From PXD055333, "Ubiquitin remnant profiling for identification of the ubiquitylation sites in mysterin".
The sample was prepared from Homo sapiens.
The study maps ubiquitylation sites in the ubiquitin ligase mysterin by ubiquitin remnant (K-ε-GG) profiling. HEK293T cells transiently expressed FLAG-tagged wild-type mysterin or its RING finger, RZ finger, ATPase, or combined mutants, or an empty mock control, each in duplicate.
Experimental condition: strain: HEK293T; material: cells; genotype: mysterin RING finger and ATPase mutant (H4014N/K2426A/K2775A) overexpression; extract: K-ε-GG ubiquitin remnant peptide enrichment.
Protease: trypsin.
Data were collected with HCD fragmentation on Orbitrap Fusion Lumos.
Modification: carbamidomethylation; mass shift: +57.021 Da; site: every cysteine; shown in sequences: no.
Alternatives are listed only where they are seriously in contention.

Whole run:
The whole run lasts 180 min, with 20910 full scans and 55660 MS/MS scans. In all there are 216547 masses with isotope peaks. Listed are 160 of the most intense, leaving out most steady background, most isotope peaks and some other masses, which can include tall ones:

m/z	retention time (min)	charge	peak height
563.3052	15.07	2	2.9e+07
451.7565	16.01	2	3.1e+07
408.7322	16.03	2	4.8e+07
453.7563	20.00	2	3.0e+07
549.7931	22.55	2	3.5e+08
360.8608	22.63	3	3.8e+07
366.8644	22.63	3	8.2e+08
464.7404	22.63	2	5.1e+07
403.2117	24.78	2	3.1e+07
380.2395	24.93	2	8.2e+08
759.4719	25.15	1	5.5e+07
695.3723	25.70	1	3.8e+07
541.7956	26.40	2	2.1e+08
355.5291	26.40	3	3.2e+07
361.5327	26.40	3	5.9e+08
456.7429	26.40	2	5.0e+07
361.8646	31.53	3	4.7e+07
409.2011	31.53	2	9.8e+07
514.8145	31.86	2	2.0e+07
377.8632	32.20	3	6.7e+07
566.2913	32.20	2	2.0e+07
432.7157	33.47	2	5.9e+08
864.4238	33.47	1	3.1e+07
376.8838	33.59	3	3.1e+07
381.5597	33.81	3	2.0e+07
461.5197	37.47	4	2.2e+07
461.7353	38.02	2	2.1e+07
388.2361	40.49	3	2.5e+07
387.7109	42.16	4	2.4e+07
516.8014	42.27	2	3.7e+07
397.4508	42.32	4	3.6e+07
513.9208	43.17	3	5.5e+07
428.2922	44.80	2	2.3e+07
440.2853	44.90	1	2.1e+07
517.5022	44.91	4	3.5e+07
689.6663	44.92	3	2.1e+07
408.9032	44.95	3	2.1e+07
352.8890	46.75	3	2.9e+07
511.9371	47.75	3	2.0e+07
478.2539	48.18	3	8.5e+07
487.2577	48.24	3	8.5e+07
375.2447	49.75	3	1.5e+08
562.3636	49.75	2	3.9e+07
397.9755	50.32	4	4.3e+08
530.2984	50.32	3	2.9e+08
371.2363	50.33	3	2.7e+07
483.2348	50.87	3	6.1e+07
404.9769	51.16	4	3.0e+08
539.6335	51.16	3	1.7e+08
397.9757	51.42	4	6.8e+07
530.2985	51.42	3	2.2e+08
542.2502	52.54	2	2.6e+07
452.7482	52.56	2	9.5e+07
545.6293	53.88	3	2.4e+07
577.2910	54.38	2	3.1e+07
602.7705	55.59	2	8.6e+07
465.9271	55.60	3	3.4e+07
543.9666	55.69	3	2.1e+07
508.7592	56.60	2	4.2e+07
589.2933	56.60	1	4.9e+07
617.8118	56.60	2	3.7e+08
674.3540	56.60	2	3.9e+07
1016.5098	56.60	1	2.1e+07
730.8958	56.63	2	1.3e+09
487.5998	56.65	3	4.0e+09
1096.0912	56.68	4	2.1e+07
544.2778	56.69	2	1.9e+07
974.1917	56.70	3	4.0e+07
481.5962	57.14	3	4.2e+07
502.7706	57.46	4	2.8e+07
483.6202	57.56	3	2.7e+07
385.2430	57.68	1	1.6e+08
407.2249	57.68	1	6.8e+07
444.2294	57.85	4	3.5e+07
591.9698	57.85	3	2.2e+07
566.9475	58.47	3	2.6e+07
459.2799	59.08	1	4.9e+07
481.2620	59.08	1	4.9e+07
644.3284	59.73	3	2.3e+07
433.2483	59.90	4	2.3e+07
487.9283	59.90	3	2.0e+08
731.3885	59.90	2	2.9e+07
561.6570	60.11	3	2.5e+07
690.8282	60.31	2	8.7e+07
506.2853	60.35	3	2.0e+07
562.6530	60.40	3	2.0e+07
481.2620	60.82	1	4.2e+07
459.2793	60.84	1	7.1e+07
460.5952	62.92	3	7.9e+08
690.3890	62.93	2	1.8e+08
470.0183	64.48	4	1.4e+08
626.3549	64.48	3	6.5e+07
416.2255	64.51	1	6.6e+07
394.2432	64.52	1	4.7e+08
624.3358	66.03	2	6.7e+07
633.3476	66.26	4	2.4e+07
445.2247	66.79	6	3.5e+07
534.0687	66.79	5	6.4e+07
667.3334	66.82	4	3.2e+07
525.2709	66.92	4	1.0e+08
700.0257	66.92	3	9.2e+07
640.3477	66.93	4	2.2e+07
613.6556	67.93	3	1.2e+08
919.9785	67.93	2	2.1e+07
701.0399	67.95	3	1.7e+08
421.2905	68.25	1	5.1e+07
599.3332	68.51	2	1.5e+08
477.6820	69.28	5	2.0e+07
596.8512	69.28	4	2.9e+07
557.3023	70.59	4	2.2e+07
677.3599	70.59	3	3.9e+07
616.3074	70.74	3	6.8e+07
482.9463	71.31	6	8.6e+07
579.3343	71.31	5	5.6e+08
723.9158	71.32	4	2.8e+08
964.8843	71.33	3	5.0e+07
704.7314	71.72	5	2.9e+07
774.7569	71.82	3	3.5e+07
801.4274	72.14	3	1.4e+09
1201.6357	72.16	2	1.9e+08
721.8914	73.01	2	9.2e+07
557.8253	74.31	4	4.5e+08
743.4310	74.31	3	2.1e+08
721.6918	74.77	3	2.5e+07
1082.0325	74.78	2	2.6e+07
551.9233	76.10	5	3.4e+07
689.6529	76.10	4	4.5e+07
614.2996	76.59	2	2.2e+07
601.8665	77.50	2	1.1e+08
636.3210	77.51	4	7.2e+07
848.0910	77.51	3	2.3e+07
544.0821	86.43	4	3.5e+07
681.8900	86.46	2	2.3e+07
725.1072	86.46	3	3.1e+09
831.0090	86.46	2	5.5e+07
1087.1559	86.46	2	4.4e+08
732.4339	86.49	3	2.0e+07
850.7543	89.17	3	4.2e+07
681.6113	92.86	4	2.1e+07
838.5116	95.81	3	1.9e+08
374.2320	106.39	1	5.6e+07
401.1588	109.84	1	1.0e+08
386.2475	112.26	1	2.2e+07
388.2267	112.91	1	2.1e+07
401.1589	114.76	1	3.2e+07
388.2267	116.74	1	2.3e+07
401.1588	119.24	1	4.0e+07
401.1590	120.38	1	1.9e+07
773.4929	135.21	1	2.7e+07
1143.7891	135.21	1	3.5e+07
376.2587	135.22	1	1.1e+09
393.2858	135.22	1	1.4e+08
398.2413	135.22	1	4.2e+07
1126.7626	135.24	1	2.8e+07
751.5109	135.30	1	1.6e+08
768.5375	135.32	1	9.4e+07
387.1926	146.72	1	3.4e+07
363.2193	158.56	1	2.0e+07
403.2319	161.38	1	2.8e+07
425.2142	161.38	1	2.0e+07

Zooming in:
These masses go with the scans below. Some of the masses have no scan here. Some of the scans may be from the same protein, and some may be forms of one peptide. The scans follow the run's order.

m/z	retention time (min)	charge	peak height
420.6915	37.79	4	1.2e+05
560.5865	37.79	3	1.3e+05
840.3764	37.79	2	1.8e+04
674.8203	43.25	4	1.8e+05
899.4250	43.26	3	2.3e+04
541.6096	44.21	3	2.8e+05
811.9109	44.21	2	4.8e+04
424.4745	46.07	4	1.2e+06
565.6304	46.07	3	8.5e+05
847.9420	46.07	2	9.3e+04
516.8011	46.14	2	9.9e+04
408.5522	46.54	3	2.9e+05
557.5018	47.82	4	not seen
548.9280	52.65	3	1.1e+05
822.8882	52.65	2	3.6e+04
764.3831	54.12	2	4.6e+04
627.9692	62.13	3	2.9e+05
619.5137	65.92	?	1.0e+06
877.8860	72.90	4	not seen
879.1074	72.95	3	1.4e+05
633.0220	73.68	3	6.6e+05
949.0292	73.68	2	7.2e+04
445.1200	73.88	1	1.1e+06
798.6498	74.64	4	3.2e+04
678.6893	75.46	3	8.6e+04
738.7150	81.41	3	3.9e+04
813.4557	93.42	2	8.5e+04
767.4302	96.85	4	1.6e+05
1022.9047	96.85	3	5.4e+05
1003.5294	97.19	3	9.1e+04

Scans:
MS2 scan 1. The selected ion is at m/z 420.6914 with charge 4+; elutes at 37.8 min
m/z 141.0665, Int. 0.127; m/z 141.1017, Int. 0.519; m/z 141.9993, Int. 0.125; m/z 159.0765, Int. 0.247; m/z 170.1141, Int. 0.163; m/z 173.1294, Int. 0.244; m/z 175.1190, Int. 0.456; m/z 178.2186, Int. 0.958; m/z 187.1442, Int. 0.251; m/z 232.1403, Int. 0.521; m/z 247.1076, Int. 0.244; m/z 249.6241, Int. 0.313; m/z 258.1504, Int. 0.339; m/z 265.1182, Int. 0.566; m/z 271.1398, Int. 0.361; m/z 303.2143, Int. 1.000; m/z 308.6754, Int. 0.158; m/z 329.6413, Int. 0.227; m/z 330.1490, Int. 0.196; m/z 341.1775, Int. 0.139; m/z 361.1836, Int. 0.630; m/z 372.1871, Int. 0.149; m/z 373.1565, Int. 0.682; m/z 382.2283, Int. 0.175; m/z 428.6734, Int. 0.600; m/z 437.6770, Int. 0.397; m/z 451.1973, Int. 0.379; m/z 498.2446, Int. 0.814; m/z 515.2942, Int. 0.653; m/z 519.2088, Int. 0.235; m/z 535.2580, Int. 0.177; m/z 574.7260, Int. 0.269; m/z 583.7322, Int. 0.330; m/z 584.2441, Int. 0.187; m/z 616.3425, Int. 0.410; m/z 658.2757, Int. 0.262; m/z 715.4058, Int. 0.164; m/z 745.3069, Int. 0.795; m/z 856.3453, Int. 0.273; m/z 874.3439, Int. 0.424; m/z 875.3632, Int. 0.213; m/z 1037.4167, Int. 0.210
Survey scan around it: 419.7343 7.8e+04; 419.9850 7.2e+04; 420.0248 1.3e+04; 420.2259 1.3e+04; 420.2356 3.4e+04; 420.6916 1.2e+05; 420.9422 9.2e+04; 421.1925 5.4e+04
Likeliest peptide: GTLK[+114.0429]EYESCHEGR - 0.99
Protein: TNF receptor-associated factor 2 (TRAF2, Q12933)
Peak labels:
m/z 498.2446: y4
m/z 745.3069: y6
m/z 373.1565: y6²⁺
m/z 361.1836: y3
m/z 428.6734: y7-H2O²⁺
m/z 232.1403: y2
m/z 175.1190: y1
m/z 874.3439: y7
m/z 437.6770: y7²⁺
m/z 583.7322: y9²⁺
m/z 249.6241: y4²⁺
m/z 856.3453: y7-H2O
m/z 574.7260: y9-H2O²⁺
m/z 658.2757: y5
m/z 159.0765: b2
m/z 519.2088: y8²⁺
m/z 329.6413: y5²⁺
m/z 1037.4167: y8
m/z 372.1871: int. K[+114.0429]E
m/z 141.0665: b2-H2O

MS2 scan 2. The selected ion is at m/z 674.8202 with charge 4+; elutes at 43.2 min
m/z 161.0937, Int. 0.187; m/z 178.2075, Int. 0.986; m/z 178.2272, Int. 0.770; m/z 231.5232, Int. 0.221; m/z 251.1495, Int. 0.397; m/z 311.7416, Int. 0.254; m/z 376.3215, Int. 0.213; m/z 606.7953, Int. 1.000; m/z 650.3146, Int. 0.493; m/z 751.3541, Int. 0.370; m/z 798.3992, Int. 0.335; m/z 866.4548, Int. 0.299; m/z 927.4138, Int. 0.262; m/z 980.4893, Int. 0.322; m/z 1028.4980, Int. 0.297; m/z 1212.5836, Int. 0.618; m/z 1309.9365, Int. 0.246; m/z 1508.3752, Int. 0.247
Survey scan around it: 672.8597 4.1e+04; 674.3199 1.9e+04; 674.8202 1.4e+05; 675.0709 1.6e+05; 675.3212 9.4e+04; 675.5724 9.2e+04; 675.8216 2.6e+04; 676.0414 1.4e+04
Likeliest peptide: LHK[+114.0429]MLENTDNSSPSTEHSQGLEK - 0.90
Protein: Zinc finger CCCH-type antiviral protein 1-like (ZC3HAV1L, Q96H79)
Peak labels:
m/z 606.7953: y11²⁺
m/z 1212.5836: y11
m/z 650.3146: y12²⁺
m/z 251.1495: b2
m/z 980.4893: b7
m/z 866.4548: b6
m/z 1028.4980: y9

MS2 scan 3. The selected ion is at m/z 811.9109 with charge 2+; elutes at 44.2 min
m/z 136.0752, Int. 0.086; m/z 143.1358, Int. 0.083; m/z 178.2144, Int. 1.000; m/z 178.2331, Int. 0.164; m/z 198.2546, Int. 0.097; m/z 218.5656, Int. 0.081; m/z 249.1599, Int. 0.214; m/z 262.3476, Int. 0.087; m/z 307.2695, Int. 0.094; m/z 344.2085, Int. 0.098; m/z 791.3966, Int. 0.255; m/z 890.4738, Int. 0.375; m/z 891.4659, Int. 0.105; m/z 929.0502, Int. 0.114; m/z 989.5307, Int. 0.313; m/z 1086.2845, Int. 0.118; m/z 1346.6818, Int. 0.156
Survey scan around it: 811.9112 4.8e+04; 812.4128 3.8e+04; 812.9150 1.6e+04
Likeliest peptide: YIDNQVVSTK[+114.0429]GER - 0.90
Protein: CUE domain-containing protein 2 (CUEDC2, Q9H467)
Peak labels:
m/z 890.4738: y7
m/z 989.5307: y8
m/z 791.3966: y6
m/z 249.1599: a2
m/z 1346.6818: y11
m/z 136.0752: immonium Y

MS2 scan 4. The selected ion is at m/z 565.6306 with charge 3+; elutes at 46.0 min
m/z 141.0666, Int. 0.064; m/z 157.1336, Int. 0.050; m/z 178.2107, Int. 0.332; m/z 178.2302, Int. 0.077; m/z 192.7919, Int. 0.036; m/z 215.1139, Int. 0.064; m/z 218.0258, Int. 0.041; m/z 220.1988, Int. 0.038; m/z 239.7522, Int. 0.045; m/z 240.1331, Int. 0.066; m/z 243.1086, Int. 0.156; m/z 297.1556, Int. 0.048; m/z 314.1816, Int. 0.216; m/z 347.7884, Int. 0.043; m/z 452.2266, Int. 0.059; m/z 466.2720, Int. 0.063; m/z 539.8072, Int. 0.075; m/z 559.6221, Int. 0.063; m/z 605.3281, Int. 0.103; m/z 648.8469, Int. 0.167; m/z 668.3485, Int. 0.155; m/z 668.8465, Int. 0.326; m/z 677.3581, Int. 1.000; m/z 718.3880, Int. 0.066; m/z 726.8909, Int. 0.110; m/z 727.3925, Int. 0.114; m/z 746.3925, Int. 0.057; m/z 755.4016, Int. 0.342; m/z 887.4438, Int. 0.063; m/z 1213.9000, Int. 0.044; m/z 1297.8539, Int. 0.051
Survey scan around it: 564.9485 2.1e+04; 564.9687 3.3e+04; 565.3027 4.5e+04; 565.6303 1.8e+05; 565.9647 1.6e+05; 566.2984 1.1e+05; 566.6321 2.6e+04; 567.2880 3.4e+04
Likeliest peptide: GGAGVGSMTKIYGGRQR - 0.90
Protein: Small ribosomal subunit protein eS19 (RPS19, P39019)
Peak labels:
m/z 677.3581: y12²⁺
m/z 755.4016: y14²⁺
m/z 668.8465: y12-NH3²⁺
m/z 648.8469: y11²⁺
m/z 243.1086: b4
m/z 668.3485: y12-H2O²⁺
m/z 727.3925: y13²⁺+i
m/z 726.8909: y13²⁺
m/z 605.3281: y10²⁺
m/z 539.8072: y9²⁺
m/z 215.1139: a4
m/z 559.6221: parent-H2O³⁺
m/z 746.3925: y14-H2O²⁺

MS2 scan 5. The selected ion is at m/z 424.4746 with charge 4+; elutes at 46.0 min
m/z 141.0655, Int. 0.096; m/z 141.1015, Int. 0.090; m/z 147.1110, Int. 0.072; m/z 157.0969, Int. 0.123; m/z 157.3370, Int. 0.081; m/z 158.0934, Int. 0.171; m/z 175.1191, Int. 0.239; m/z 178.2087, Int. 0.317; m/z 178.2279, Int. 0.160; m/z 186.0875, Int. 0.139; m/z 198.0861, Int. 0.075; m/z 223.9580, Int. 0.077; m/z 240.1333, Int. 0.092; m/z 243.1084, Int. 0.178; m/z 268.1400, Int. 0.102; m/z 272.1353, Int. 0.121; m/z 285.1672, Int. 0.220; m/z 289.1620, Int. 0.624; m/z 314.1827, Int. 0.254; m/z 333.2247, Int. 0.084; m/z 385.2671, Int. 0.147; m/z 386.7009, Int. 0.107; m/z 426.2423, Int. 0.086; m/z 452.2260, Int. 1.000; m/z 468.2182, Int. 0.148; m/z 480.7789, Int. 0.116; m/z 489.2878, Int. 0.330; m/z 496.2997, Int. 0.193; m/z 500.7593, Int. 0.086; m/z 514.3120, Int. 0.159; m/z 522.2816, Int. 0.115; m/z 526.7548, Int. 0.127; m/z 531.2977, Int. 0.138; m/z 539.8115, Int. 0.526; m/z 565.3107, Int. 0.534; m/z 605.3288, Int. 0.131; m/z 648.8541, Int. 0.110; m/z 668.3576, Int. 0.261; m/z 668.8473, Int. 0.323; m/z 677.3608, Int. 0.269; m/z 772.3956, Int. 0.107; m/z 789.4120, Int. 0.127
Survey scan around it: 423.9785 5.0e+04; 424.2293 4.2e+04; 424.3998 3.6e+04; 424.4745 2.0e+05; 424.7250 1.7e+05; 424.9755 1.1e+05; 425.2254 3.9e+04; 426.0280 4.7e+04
The same neutral mass as scan 4, in a different charge state and at about the same time. Recurring here: that scan's b4, y9²⁺, y10²⁺, y11²⁺ and y12²⁺.
Likeliest peptide: GGAGVGSMTKIYGGRQR - 0.99
Protein: Small ribosomal subunit protein eS19 (RPS19, P39019)
Peak labels:
m/z 539.8115: y9²⁺
m/z 489.2878: y8²⁺
m/z 668.8473: y12-NH3²⁺
m/z 677.3608: y12²⁺
m/z 668.3576: y12-H2O²⁺
m/z 175.1191: y1
m/z 285.1672: y2-H2O
m/z 243.1084: b4
m/z 158.0934: a3
m/z 468.2182: b7-H2O
m/z 186.0875: b3
m/z 531.2977: y9-NH3²⁺
m/z 605.3288: y10²⁺
m/z 480.7789: y8-NH3²⁺
m/z 648.8541: y11²⁺

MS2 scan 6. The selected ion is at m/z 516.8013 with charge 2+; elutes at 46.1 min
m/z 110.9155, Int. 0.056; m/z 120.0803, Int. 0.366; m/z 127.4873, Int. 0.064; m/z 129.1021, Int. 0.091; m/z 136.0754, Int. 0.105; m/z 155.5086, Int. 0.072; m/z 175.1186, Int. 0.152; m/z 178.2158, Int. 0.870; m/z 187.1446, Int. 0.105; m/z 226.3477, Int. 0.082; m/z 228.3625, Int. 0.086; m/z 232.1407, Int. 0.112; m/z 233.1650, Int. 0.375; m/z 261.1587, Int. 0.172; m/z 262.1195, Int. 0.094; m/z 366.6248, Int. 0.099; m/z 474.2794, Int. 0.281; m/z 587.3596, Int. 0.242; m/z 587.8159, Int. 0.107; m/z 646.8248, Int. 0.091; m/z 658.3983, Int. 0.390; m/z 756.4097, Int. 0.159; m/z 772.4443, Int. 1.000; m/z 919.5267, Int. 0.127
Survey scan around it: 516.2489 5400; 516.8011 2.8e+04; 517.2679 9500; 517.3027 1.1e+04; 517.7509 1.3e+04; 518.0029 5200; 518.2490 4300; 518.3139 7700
Likeliest peptide: LFNALK[+114.0429]GR - 0.80; else LFNAIK[+114.0429]GR - 0.15
The sequence fits with Ile and with Leu.
Protein: Alpha-globin transcription factor CP2 (TFCP2, Q12800) (or a close relative)
Peak labels under the best match:
m/z 772.4443: y6
m/z 658.3983: y5
m/z 233.1650: a2
m/z 120.0803: immonium F
m/z 474.2794: y3
m/z 587.3596: y4
m/z 261.1587: b2
m/z 175.1186: y1
m/z 919.5267: y7
m/z 232.1407: y2
m/z 262.1195: int. FN

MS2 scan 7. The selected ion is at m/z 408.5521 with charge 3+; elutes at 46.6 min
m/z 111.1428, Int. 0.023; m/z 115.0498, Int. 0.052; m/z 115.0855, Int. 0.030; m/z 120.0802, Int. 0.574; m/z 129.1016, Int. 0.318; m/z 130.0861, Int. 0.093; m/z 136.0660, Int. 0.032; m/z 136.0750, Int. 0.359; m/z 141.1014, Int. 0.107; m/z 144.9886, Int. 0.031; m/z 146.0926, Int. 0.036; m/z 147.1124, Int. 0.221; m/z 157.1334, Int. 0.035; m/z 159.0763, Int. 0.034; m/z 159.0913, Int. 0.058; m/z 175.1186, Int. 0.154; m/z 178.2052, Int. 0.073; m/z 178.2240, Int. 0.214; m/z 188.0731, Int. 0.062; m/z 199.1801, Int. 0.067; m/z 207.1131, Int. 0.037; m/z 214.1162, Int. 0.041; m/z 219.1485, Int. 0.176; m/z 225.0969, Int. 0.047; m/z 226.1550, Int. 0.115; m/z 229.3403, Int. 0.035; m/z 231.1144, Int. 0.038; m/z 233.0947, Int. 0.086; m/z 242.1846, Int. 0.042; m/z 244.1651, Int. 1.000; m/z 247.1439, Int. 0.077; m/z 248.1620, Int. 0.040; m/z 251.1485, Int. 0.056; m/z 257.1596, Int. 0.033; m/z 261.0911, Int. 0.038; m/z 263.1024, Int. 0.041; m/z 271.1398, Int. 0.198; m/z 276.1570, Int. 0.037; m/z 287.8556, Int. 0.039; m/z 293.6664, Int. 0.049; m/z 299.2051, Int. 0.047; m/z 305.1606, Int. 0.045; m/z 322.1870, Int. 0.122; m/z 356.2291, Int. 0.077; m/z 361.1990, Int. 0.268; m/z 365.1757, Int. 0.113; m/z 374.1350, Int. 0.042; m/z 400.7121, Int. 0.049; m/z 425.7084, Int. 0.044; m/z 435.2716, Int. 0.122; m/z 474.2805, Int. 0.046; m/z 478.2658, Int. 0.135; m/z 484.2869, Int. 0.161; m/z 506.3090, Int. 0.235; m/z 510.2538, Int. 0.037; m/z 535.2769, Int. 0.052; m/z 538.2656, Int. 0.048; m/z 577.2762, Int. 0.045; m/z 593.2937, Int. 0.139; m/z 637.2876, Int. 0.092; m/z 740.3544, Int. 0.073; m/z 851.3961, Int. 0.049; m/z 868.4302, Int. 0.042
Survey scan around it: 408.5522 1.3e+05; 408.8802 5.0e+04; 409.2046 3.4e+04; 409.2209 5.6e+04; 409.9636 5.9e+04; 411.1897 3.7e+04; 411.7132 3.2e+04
Likeliest peptide: LK[+114.0429]QFDAYPK - 0.99
Protein: Endoplasmic reticulum-Golgi intermediate compartment protein 3 (ERGIC3, Q9Y282)
Peak labels:
m/z 244.1651: y2
m/z 120.0802: immonium F
m/z 136.0750: immonium Y
m/z 129.1016: y1-H2O
m/z 147.1124: y1
m/z 484.2869: b3
m/z 593.2937: y5
m/z 478.2658: y4
m/z 226.1550: y2-H2O
m/z 130.0861: y1-NH3
m/z 356.2291: b2
m/z 740.3544: y6
m/z 851.3961: y7-NH3
m/z 425.7084: y7-H2O²⁺
m/z 263.1024: int. FD

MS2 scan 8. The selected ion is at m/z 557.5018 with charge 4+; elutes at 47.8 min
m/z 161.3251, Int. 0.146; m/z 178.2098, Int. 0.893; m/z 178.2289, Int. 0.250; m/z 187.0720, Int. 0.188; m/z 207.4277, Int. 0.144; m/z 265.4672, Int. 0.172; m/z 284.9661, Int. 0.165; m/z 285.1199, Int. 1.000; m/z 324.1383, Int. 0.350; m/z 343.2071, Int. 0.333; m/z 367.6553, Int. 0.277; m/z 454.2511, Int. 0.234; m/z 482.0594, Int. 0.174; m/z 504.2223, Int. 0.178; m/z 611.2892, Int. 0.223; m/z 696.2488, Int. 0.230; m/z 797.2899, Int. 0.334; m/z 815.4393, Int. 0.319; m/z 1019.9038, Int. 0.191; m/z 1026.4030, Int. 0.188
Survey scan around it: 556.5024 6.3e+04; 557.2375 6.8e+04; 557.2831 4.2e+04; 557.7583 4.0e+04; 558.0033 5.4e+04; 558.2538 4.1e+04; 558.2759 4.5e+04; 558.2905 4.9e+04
Likeliest peptide: AHHEVCPK[+114.0429]FPLTCDGCGK - 0.60; else another sequence or form - 0.40
Protein: TNF receptor-associated factor 2 (TRAF2, Q12933), if the peptide is right
Peak labels:
m/z 797.2899: y7
m/z 367.6553: b6²⁺
m/z 696.2488: y6
m/z 504.2223: y9²⁺

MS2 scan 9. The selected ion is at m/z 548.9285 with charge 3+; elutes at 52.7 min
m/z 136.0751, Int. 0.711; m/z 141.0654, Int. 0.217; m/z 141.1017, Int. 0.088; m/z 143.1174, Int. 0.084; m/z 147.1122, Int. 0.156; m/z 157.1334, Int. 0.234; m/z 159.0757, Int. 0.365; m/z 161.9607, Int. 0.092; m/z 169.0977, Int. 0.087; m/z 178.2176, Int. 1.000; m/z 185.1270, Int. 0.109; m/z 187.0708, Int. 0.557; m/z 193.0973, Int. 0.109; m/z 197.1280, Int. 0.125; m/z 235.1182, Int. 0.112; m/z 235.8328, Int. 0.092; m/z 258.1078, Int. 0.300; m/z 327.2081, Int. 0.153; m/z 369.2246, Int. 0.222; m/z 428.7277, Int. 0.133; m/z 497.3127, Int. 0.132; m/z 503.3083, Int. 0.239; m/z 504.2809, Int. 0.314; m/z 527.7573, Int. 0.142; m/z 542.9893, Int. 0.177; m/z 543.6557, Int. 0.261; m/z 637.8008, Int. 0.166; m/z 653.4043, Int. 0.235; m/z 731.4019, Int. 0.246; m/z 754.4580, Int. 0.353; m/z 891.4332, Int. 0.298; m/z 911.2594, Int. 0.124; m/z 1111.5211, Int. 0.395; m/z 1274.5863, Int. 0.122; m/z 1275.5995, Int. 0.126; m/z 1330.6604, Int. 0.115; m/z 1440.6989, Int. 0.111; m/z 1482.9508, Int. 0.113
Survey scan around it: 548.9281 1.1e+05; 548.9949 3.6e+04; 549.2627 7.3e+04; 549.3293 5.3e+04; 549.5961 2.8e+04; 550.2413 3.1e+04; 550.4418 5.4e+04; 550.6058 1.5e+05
Likeliest peptide: GEALYGYCNLK[+114.0429]DK - 0.98
Protein: Zinc finger CCCH-type antiviral protein 1-like (ZC3HAV1L, Q96H79)
Peak labels:
m/z 136.0751: immonium Y
m/z 187.0708: b2
m/z 1111.5211: y8
m/z 159.0757: a2
m/z 504.2809: y3
m/z 258.1078: b3
m/z 891.4332: y6
m/z 731.4019: y5
m/z 157.1334: int. AL-CO
m/z 637.8008: y9²⁺
m/z 147.1122: y1
m/z 527.7573: y7²⁺
m/z 1275.5995: y9+i
m/z 1274.5863: y9
m/z 1440.6989: y11-H2O
m/z 185.1270: int. AL

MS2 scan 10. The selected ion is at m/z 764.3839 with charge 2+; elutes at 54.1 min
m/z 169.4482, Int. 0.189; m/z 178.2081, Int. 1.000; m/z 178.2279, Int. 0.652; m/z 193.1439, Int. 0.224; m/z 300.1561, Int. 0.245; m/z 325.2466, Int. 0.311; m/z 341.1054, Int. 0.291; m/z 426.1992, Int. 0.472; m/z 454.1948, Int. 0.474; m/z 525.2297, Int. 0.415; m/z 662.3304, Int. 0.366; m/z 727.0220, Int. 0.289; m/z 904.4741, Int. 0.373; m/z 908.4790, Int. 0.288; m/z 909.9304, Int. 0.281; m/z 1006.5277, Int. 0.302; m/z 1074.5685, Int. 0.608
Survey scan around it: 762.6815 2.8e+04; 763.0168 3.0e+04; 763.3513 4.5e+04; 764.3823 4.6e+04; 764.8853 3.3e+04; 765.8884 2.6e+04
Likeliest peptide: [-17.0265]-QDNIAVK[+114.0429]ANAVCK - 0.90
Protein: AP-3 complex subunit delta-1 (AP3D1, O14617)
Peak labels:
m/z 1074.5685: y9
m/z 454.1948: b4
m/z 426.1992: a4
m/z 525.2297: b5
m/z 904.4741: y7
m/z 662.3304: y6
m/z 341.1054: b3

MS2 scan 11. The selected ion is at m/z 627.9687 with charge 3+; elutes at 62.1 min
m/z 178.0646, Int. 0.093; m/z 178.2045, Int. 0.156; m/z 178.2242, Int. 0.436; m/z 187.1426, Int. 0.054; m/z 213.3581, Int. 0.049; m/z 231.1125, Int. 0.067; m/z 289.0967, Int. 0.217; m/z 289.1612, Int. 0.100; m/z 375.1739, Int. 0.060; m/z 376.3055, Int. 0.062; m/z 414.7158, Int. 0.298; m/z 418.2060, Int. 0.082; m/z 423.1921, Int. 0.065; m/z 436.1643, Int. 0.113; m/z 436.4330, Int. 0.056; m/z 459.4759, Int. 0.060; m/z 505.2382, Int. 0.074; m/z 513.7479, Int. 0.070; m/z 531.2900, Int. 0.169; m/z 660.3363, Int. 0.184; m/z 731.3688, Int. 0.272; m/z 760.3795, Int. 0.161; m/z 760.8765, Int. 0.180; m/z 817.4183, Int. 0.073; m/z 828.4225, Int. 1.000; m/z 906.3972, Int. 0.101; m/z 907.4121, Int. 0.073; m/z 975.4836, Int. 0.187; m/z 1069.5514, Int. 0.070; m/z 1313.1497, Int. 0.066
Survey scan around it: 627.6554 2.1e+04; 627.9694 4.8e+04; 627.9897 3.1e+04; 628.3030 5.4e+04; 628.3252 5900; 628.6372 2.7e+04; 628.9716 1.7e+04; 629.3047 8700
Likeliest peptide: CQFQTK[+114.0429]FPAELENR - 0.99
Protein: Golgin subfamily A member 7 (GOLGA7, Q7Z5G4)
Peak labels:
m/z 828.4225: y7
m/z 414.7158: y7²⁺
m/z 731.3688: y6
m/z 289.0967: b2
m/z 975.4836: y8
m/z 660.3363: y5
m/z 531.2900: y4
m/z 436.1643: b3
m/z 289.1612: y2
m/z 418.2060: y3
m/z 505.2382: int. QFQT
m/z 907.4121: b6

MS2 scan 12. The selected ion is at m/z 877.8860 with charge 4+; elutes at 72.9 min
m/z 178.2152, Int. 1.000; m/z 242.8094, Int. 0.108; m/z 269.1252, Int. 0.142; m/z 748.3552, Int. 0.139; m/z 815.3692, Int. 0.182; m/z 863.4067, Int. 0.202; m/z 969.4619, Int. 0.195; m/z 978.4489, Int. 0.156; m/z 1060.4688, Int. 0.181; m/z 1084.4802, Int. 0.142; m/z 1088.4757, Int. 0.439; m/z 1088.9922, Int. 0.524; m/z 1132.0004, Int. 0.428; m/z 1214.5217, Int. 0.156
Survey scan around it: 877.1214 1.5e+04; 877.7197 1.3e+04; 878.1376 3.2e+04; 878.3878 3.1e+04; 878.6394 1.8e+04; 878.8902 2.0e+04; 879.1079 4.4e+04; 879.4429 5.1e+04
Likeliest peptide: NVHTTDFPGNYSGYDDAWDQDRFEK[+114.0429]NFR - 0.60; else another sequence or form - 0.40
Protein: DNA-directed RNA polymerases I and III subunit RPAC1 (POLR1C, O15160), if the peptide is right
Peak labels:
m/z 1088.4757: y16²⁺
m/z 1132.0004: y17²⁺
m/z 863.4067: y12²⁺
m/z 815.3692: b7
m/z 978.4489: y14²⁺
m/z 269.1252: int. PGN

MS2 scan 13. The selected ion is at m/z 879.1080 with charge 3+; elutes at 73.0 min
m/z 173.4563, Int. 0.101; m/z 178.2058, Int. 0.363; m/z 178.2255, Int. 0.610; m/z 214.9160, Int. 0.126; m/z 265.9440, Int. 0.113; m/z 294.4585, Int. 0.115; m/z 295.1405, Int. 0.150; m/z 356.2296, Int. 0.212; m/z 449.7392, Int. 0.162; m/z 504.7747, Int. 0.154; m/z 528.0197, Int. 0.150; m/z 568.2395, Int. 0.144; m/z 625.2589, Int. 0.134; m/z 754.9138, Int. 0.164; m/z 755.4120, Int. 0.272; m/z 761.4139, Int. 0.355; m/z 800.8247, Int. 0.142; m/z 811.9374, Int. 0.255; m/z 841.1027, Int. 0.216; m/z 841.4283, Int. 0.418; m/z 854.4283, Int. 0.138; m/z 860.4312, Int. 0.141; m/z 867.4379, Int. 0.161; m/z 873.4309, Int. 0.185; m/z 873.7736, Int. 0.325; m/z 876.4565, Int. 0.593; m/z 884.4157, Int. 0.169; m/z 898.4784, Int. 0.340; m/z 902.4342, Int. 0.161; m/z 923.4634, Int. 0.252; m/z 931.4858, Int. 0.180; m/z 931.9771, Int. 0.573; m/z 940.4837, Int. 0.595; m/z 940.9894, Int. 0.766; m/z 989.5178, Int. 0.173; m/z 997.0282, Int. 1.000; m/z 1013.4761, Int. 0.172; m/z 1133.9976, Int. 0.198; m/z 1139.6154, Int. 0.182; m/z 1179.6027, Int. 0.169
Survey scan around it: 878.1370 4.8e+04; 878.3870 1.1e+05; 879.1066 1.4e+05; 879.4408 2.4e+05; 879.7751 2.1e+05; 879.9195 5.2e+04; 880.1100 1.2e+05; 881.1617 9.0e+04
Likeliest peptide: [-17.0265]-QDSSK[+114.0429]LQENLQQLQHSTNQLAK - 0.90
Protein: Syntaxin-12 (STX12, Q86Y82)
Peak labels:
m/z 997.0282: y17²⁺
m/z 940.9894: y16²⁺+i
m/z 940.4837: y16²⁺
m/z 876.4565: y15²⁺
m/z 931.9771: y16-NH3²⁺
m/z 761.4139: y7
m/z 898.4784: y8
m/z 755.4120: y13²⁺+i
m/z 811.9374: y14²⁺
m/z 356.2296: int. K[+114.0429]L
m/z 873.4309: parent-NH3³⁺
m/z 1139.6154: y10
m/z 931.4858: y16-H2O²⁺
m/z 884.4157: b7
m/z 754.9138: y13²⁺
m/z 449.7392: y8²⁺
m/z 867.4379: y15-H2O²⁺
m/z 504.7747: y9-H2O²⁺
m/z 860.4312: b14-H2O²⁺
m/z 625.2589: b5-H2O

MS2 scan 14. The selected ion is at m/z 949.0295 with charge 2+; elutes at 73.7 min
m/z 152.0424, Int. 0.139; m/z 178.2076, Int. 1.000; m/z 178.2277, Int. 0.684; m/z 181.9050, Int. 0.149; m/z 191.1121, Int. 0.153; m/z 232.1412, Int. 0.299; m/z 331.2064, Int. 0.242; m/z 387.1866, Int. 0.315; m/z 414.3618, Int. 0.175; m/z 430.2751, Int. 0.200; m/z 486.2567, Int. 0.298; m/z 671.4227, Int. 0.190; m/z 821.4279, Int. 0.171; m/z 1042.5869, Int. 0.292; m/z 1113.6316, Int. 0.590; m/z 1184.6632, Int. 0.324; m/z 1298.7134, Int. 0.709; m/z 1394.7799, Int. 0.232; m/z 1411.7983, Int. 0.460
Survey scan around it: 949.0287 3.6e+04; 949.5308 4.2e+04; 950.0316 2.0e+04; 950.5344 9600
Likeliest peptide: VTADVINAAEK[+114.0429]LQVVGR - 0.99
Protein: D-3-phosphoglycerate dehydrogenase (PHGDH, O43175)
Peak labels:
m/z 1298.7134: y11
m/z 1113.6316: y9
m/z 1411.7983: y12
m/z 1184.6632: y10
m/z 387.1866: b4
m/z 232.1412: y2
m/z 486.2567: b5
m/z 1042.5869: y8
m/z 331.2064: y3
m/z 1394.7799: y12-NH3
m/z 430.2751: y4
m/z 671.4227: y6

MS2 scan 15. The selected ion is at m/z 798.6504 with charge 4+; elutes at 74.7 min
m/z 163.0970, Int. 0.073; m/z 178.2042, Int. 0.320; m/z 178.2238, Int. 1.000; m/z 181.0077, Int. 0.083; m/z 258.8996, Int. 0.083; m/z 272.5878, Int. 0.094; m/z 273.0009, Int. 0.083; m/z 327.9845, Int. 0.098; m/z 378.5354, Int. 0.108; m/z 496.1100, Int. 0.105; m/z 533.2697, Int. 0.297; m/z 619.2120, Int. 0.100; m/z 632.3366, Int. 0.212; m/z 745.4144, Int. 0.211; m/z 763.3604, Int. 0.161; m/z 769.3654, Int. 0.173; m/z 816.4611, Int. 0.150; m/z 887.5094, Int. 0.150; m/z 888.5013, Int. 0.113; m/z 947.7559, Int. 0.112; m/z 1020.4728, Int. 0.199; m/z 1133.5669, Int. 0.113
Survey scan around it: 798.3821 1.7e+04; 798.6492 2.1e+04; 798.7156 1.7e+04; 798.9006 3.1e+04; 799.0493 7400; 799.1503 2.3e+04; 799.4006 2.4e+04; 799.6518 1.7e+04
Likeliest peptide: VTK[+114.0429]TVRPFSMVCCPVNENAAALVVSDGR - 0.60; else another sequence or form - 0.40
Protein: WD repeat-containing protein 11 (WDR11, Q9BZH6), if the peptide is right
Peak labels:
m/z 533.2697: y5
m/z 632.3366: y6
m/z 745.4144: y7
m/z 887.5094: y9
m/z 816.4611: y8

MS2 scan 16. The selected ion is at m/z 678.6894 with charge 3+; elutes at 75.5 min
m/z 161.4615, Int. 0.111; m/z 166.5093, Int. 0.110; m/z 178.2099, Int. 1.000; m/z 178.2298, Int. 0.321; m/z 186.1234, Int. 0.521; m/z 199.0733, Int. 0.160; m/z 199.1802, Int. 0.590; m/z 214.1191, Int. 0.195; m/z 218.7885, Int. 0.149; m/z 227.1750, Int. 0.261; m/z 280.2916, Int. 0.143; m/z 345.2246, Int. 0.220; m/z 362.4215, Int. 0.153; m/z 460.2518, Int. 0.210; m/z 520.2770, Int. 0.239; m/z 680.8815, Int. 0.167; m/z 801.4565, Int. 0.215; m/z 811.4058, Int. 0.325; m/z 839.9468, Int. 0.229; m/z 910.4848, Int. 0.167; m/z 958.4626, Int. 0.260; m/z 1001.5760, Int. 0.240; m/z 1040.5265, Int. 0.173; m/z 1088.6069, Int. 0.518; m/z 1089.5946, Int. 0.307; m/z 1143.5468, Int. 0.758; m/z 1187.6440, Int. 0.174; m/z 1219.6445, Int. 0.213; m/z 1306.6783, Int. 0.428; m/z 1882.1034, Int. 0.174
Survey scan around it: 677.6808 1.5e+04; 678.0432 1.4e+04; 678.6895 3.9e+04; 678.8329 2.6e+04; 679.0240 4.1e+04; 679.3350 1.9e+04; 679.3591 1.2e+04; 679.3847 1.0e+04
Likeliest peptide: LLESGDLSMSSIK[+114.0429]VDGIR - 0.90
Protein: AP-3 complex subunit delta-1 (AP3D1, O14617)
Peak labels:
m/z 199.1802: a2
m/z 1088.6069: y9
m/z 1306.6783: y11
m/z 227.1750: b2
m/z 1001.5760: y8
m/z 345.2246: y3
m/z 801.4565: y6
m/z 1219.6445: y10
m/z 460.2518: y4

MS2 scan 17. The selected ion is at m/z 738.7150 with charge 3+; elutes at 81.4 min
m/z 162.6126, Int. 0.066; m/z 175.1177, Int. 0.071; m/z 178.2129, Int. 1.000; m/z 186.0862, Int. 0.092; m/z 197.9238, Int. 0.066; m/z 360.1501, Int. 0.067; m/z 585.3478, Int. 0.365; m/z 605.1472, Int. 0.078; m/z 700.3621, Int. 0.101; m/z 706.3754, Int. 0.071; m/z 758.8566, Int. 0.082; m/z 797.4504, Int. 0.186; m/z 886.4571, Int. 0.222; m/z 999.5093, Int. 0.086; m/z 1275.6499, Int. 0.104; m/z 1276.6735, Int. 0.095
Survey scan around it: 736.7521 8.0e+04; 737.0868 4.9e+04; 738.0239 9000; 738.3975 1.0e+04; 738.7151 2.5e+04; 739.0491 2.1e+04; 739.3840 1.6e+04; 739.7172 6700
Likeliest peptide: ANPTQLNTVEFLWDPAK[+114.0429]R - 0.90
Protein: Alpha-globin transcription factor CP2 (TFCP2, Q12800)
Peak labels:
m/z 585.3478: y4
m/z 886.4571: y6
m/z 1275.6499: y9
m/z 700.3621: y5
m/z 186.0862: b2
m/z 175.1177: y1

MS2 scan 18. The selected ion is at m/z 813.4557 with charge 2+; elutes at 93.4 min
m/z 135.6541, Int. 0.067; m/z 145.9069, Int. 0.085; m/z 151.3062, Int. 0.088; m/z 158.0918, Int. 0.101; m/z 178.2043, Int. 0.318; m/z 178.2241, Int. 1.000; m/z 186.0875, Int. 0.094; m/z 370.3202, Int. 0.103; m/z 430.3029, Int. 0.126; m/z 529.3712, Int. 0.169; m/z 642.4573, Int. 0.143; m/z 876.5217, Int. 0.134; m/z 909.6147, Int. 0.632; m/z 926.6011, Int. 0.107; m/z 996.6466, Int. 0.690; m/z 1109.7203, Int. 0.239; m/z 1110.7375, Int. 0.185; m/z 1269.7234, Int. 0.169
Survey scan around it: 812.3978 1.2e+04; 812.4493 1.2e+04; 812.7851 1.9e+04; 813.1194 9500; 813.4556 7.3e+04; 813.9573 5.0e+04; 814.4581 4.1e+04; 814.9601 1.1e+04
Likeliest peptide: NAGNCLSPAVIVGLLK - 0.90
Protein: D-3-phosphoglycerate dehydrogenase (PHGDH, O43175)
Peak labels:
m/z 996.6466: y10
m/z 909.6147: y9
m/z 1109.7203: y11
m/z 529.3712: y5
m/z 642.4573: y6
m/z 430.3029: y4
m/z 158.0918: a2
m/z 186.0875: b2

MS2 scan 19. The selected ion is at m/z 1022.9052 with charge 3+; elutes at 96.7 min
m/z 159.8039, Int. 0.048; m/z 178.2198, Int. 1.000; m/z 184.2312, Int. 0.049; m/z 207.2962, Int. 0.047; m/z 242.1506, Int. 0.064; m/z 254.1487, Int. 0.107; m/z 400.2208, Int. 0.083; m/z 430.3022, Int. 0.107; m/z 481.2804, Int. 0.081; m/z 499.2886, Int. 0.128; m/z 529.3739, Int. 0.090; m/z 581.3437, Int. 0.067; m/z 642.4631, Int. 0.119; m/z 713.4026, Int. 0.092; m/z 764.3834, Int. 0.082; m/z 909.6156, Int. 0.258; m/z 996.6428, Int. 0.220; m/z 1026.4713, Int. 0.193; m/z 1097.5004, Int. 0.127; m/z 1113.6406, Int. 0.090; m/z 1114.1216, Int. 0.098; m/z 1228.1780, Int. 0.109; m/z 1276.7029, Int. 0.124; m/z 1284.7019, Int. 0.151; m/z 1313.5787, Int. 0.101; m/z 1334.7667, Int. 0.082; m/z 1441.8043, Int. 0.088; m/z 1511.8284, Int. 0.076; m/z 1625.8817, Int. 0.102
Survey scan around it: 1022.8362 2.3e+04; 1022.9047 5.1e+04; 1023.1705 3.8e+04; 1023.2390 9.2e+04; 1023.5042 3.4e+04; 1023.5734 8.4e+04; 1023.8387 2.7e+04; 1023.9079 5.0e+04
Relative to scan 18, the neutral mass is about 1440.80 Da heavier. Recurring here: that scan's y4, y5, y6, y9 and y10.
Likeliest peptide: GTIQVITQGTSLK[+114.0429]NAGNCLSPAVIVGLLK - 0.90
Protein: D-3-phosphoglycerate dehydrogenase (PHGDH, O43175)
Peak labels:
m/z 909.6156: y9
m/z 996.6428: y10
m/z 1284.7019: y24²⁺
m/z 499.2886: b5
m/z 642.4631: y6
m/z 1228.1780: y23²⁺
m/z 430.3022: y4
m/z 254.1487: b3-H2O
m/z 1625.8817: y16
m/z 529.3739: y5
m/z 1441.8043: b13
m/z 400.2208: b4
m/z 481.2804: b5-H2O
m/z 242.1506: int. IQ

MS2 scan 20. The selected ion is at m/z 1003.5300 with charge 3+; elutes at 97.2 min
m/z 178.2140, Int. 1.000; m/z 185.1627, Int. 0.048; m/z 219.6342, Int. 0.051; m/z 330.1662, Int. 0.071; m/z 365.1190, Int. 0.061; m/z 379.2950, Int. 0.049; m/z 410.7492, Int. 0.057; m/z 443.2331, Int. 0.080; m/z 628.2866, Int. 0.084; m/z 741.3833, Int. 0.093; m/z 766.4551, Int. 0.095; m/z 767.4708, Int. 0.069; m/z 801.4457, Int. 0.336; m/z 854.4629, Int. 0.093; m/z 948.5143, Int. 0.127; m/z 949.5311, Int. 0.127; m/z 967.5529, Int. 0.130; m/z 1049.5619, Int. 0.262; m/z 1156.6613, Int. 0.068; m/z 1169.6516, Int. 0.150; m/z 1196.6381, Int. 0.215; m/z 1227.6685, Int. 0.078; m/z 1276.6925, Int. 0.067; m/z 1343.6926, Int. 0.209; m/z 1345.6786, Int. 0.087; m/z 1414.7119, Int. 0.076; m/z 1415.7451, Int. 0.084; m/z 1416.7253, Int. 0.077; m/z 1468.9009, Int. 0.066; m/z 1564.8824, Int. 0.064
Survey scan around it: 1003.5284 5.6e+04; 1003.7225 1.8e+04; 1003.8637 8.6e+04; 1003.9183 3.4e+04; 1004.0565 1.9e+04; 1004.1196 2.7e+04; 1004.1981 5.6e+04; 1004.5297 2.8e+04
Likeliest peptide: IAQK[+114.0429]ALDLPSSGEGLAFFTFPNIASATK - 0.90
Protein: Heme oxygenase 1 (HMOX1, P09601)
Peak labels:
m/z 801.4457: y8
m/z 1049.5619: y10
m/z 1196.6381: y11
m/z 1343.6926: y12
m/z 967.5529: b8
m/z 949.5311: b8-H2O
m/z 948.5143: y9
m/z 741.3833: b14²⁺
m/z 854.4629: b7
m/z 1345.6786: b25²⁺
m/z 1414.7119: y13

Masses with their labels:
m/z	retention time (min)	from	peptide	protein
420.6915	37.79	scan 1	GTLK[+114.0429]EYESCHEGR	TRAF2
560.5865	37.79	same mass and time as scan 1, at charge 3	GTLK[+114.0429]EYESCHEGR	TRAF2
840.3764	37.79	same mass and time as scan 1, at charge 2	GTLK[+114.0429]EYESCHEGR	TRAF2
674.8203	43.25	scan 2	LHK[+114.0429]MLENTDNSSPSTEHSQGLEK	ZC3HAV1L
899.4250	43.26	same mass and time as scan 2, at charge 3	LHK[+114.0429]MLENTDNSSPSTEHSQGLEK	ZC3HAV1L
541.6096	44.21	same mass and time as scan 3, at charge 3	YIDNQVVSTK[+114.0429]GER	CUEDC2
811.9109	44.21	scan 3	YIDNQVVSTK[+114.0429]GER	CUEDC2
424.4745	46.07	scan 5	GGAGVGSMTKIYGGRQR	RPS19
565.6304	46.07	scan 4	GGAGVGSMTKIYGGRQR	RPS19
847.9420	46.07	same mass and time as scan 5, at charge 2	GGAGVGSMTKIYGGRQR	RPS19
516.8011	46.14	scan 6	LFNALK[+114.0429]GR (I or L uncertain)	TFCP2 (or a close relative)
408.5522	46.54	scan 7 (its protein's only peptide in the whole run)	LK[+114.0429]QFDAYPK	ERGIC3 (rests on one peptide)
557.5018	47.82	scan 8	AHHEVCPK[+114.0429]FPLTCDGCGK (uncertain)	TRAF2, if the peptide is right
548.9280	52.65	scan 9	GEALYGYCNLK[+114.0429]DK	ZC3HAV1L
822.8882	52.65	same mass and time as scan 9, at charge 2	GEALYGYCNLK[+114.0429]DK	ZC3HAV1L
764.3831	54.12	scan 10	[-17.0265]-QDNIAVK[+114.0429]ANAVCK	AP3D1
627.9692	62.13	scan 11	CQFQTK[+114.0429]FPAELENR	GOLGA7
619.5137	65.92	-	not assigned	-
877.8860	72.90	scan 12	NVHTTDFPGNYSGYDDAWDQDRFEK[+114.0429]NFR (uncertain)	POLR1C, if the peptide is right
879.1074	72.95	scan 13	[-17.0265]-QDSSK[+114.0429]LQENLQQLQHSTNQLAK	STX12
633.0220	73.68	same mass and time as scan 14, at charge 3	VTADVINAAEK[+114.0429]LQVVGR	PHGDH
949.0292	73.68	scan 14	VTADVINAAEK[+114.0429]LQVVGR	PHGDH
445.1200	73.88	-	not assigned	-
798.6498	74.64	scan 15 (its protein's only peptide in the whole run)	VTK[+114.0429]TVRPFSMVCCPVNENAAALVVSDGR (uncertain)	WDR11, if the peptide is right (rests on one peptide)
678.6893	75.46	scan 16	LLESGDLSMSSIK[+114.0429]VDGIR	AP3D1
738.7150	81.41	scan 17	ANPTQLNTVEFLWDPAK[+114.0429]R	TFCP2
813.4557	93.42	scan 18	NAGNCLSPAVIVGLLK	PHGDH
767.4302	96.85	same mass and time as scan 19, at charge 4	GTIQVITQGTSLK[+114.0429]NAGNCLSPAVIVGLLK	PHGDH
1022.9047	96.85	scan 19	GTIQVITQGTSLK[+114.0429]NAGNCLSPAVIVGLLK	PHGDH
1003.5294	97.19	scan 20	IAQK[+114.0429]ALDLPSSGEGLAFFTFPNIASATK	HMOX1

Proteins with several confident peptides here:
- Scans 2 and 9: 2 peptides of Zinc finger CCCH-type antiviral protein 1-like (ZC3HAV1L, Q96H79). These scans cover residues 175-187 and 246-268 of its 300 residues.
- Scans 6 and 17: 2 peptides of Alpha-globin transcription factor CP2 (TFCP2, Q12800). These scans cover residues 165-182 and 377-384 of its 502 residues. 1 of the peptides could also come from a close relative.
- Scans 10 and 16: 2 peptides of AP-3 complex subunit delta-1 (AP3D1, O14617). These scans cover residues 49-61 and 1061-1078 of its 1153 residues.
- Scans 14, 18 and 19: 3 peptides of D-3-phosphoglycerate dehydrogenase (PHGDH, O43175). These scans cover residues 59-75 and 352-380 of its 533 residues.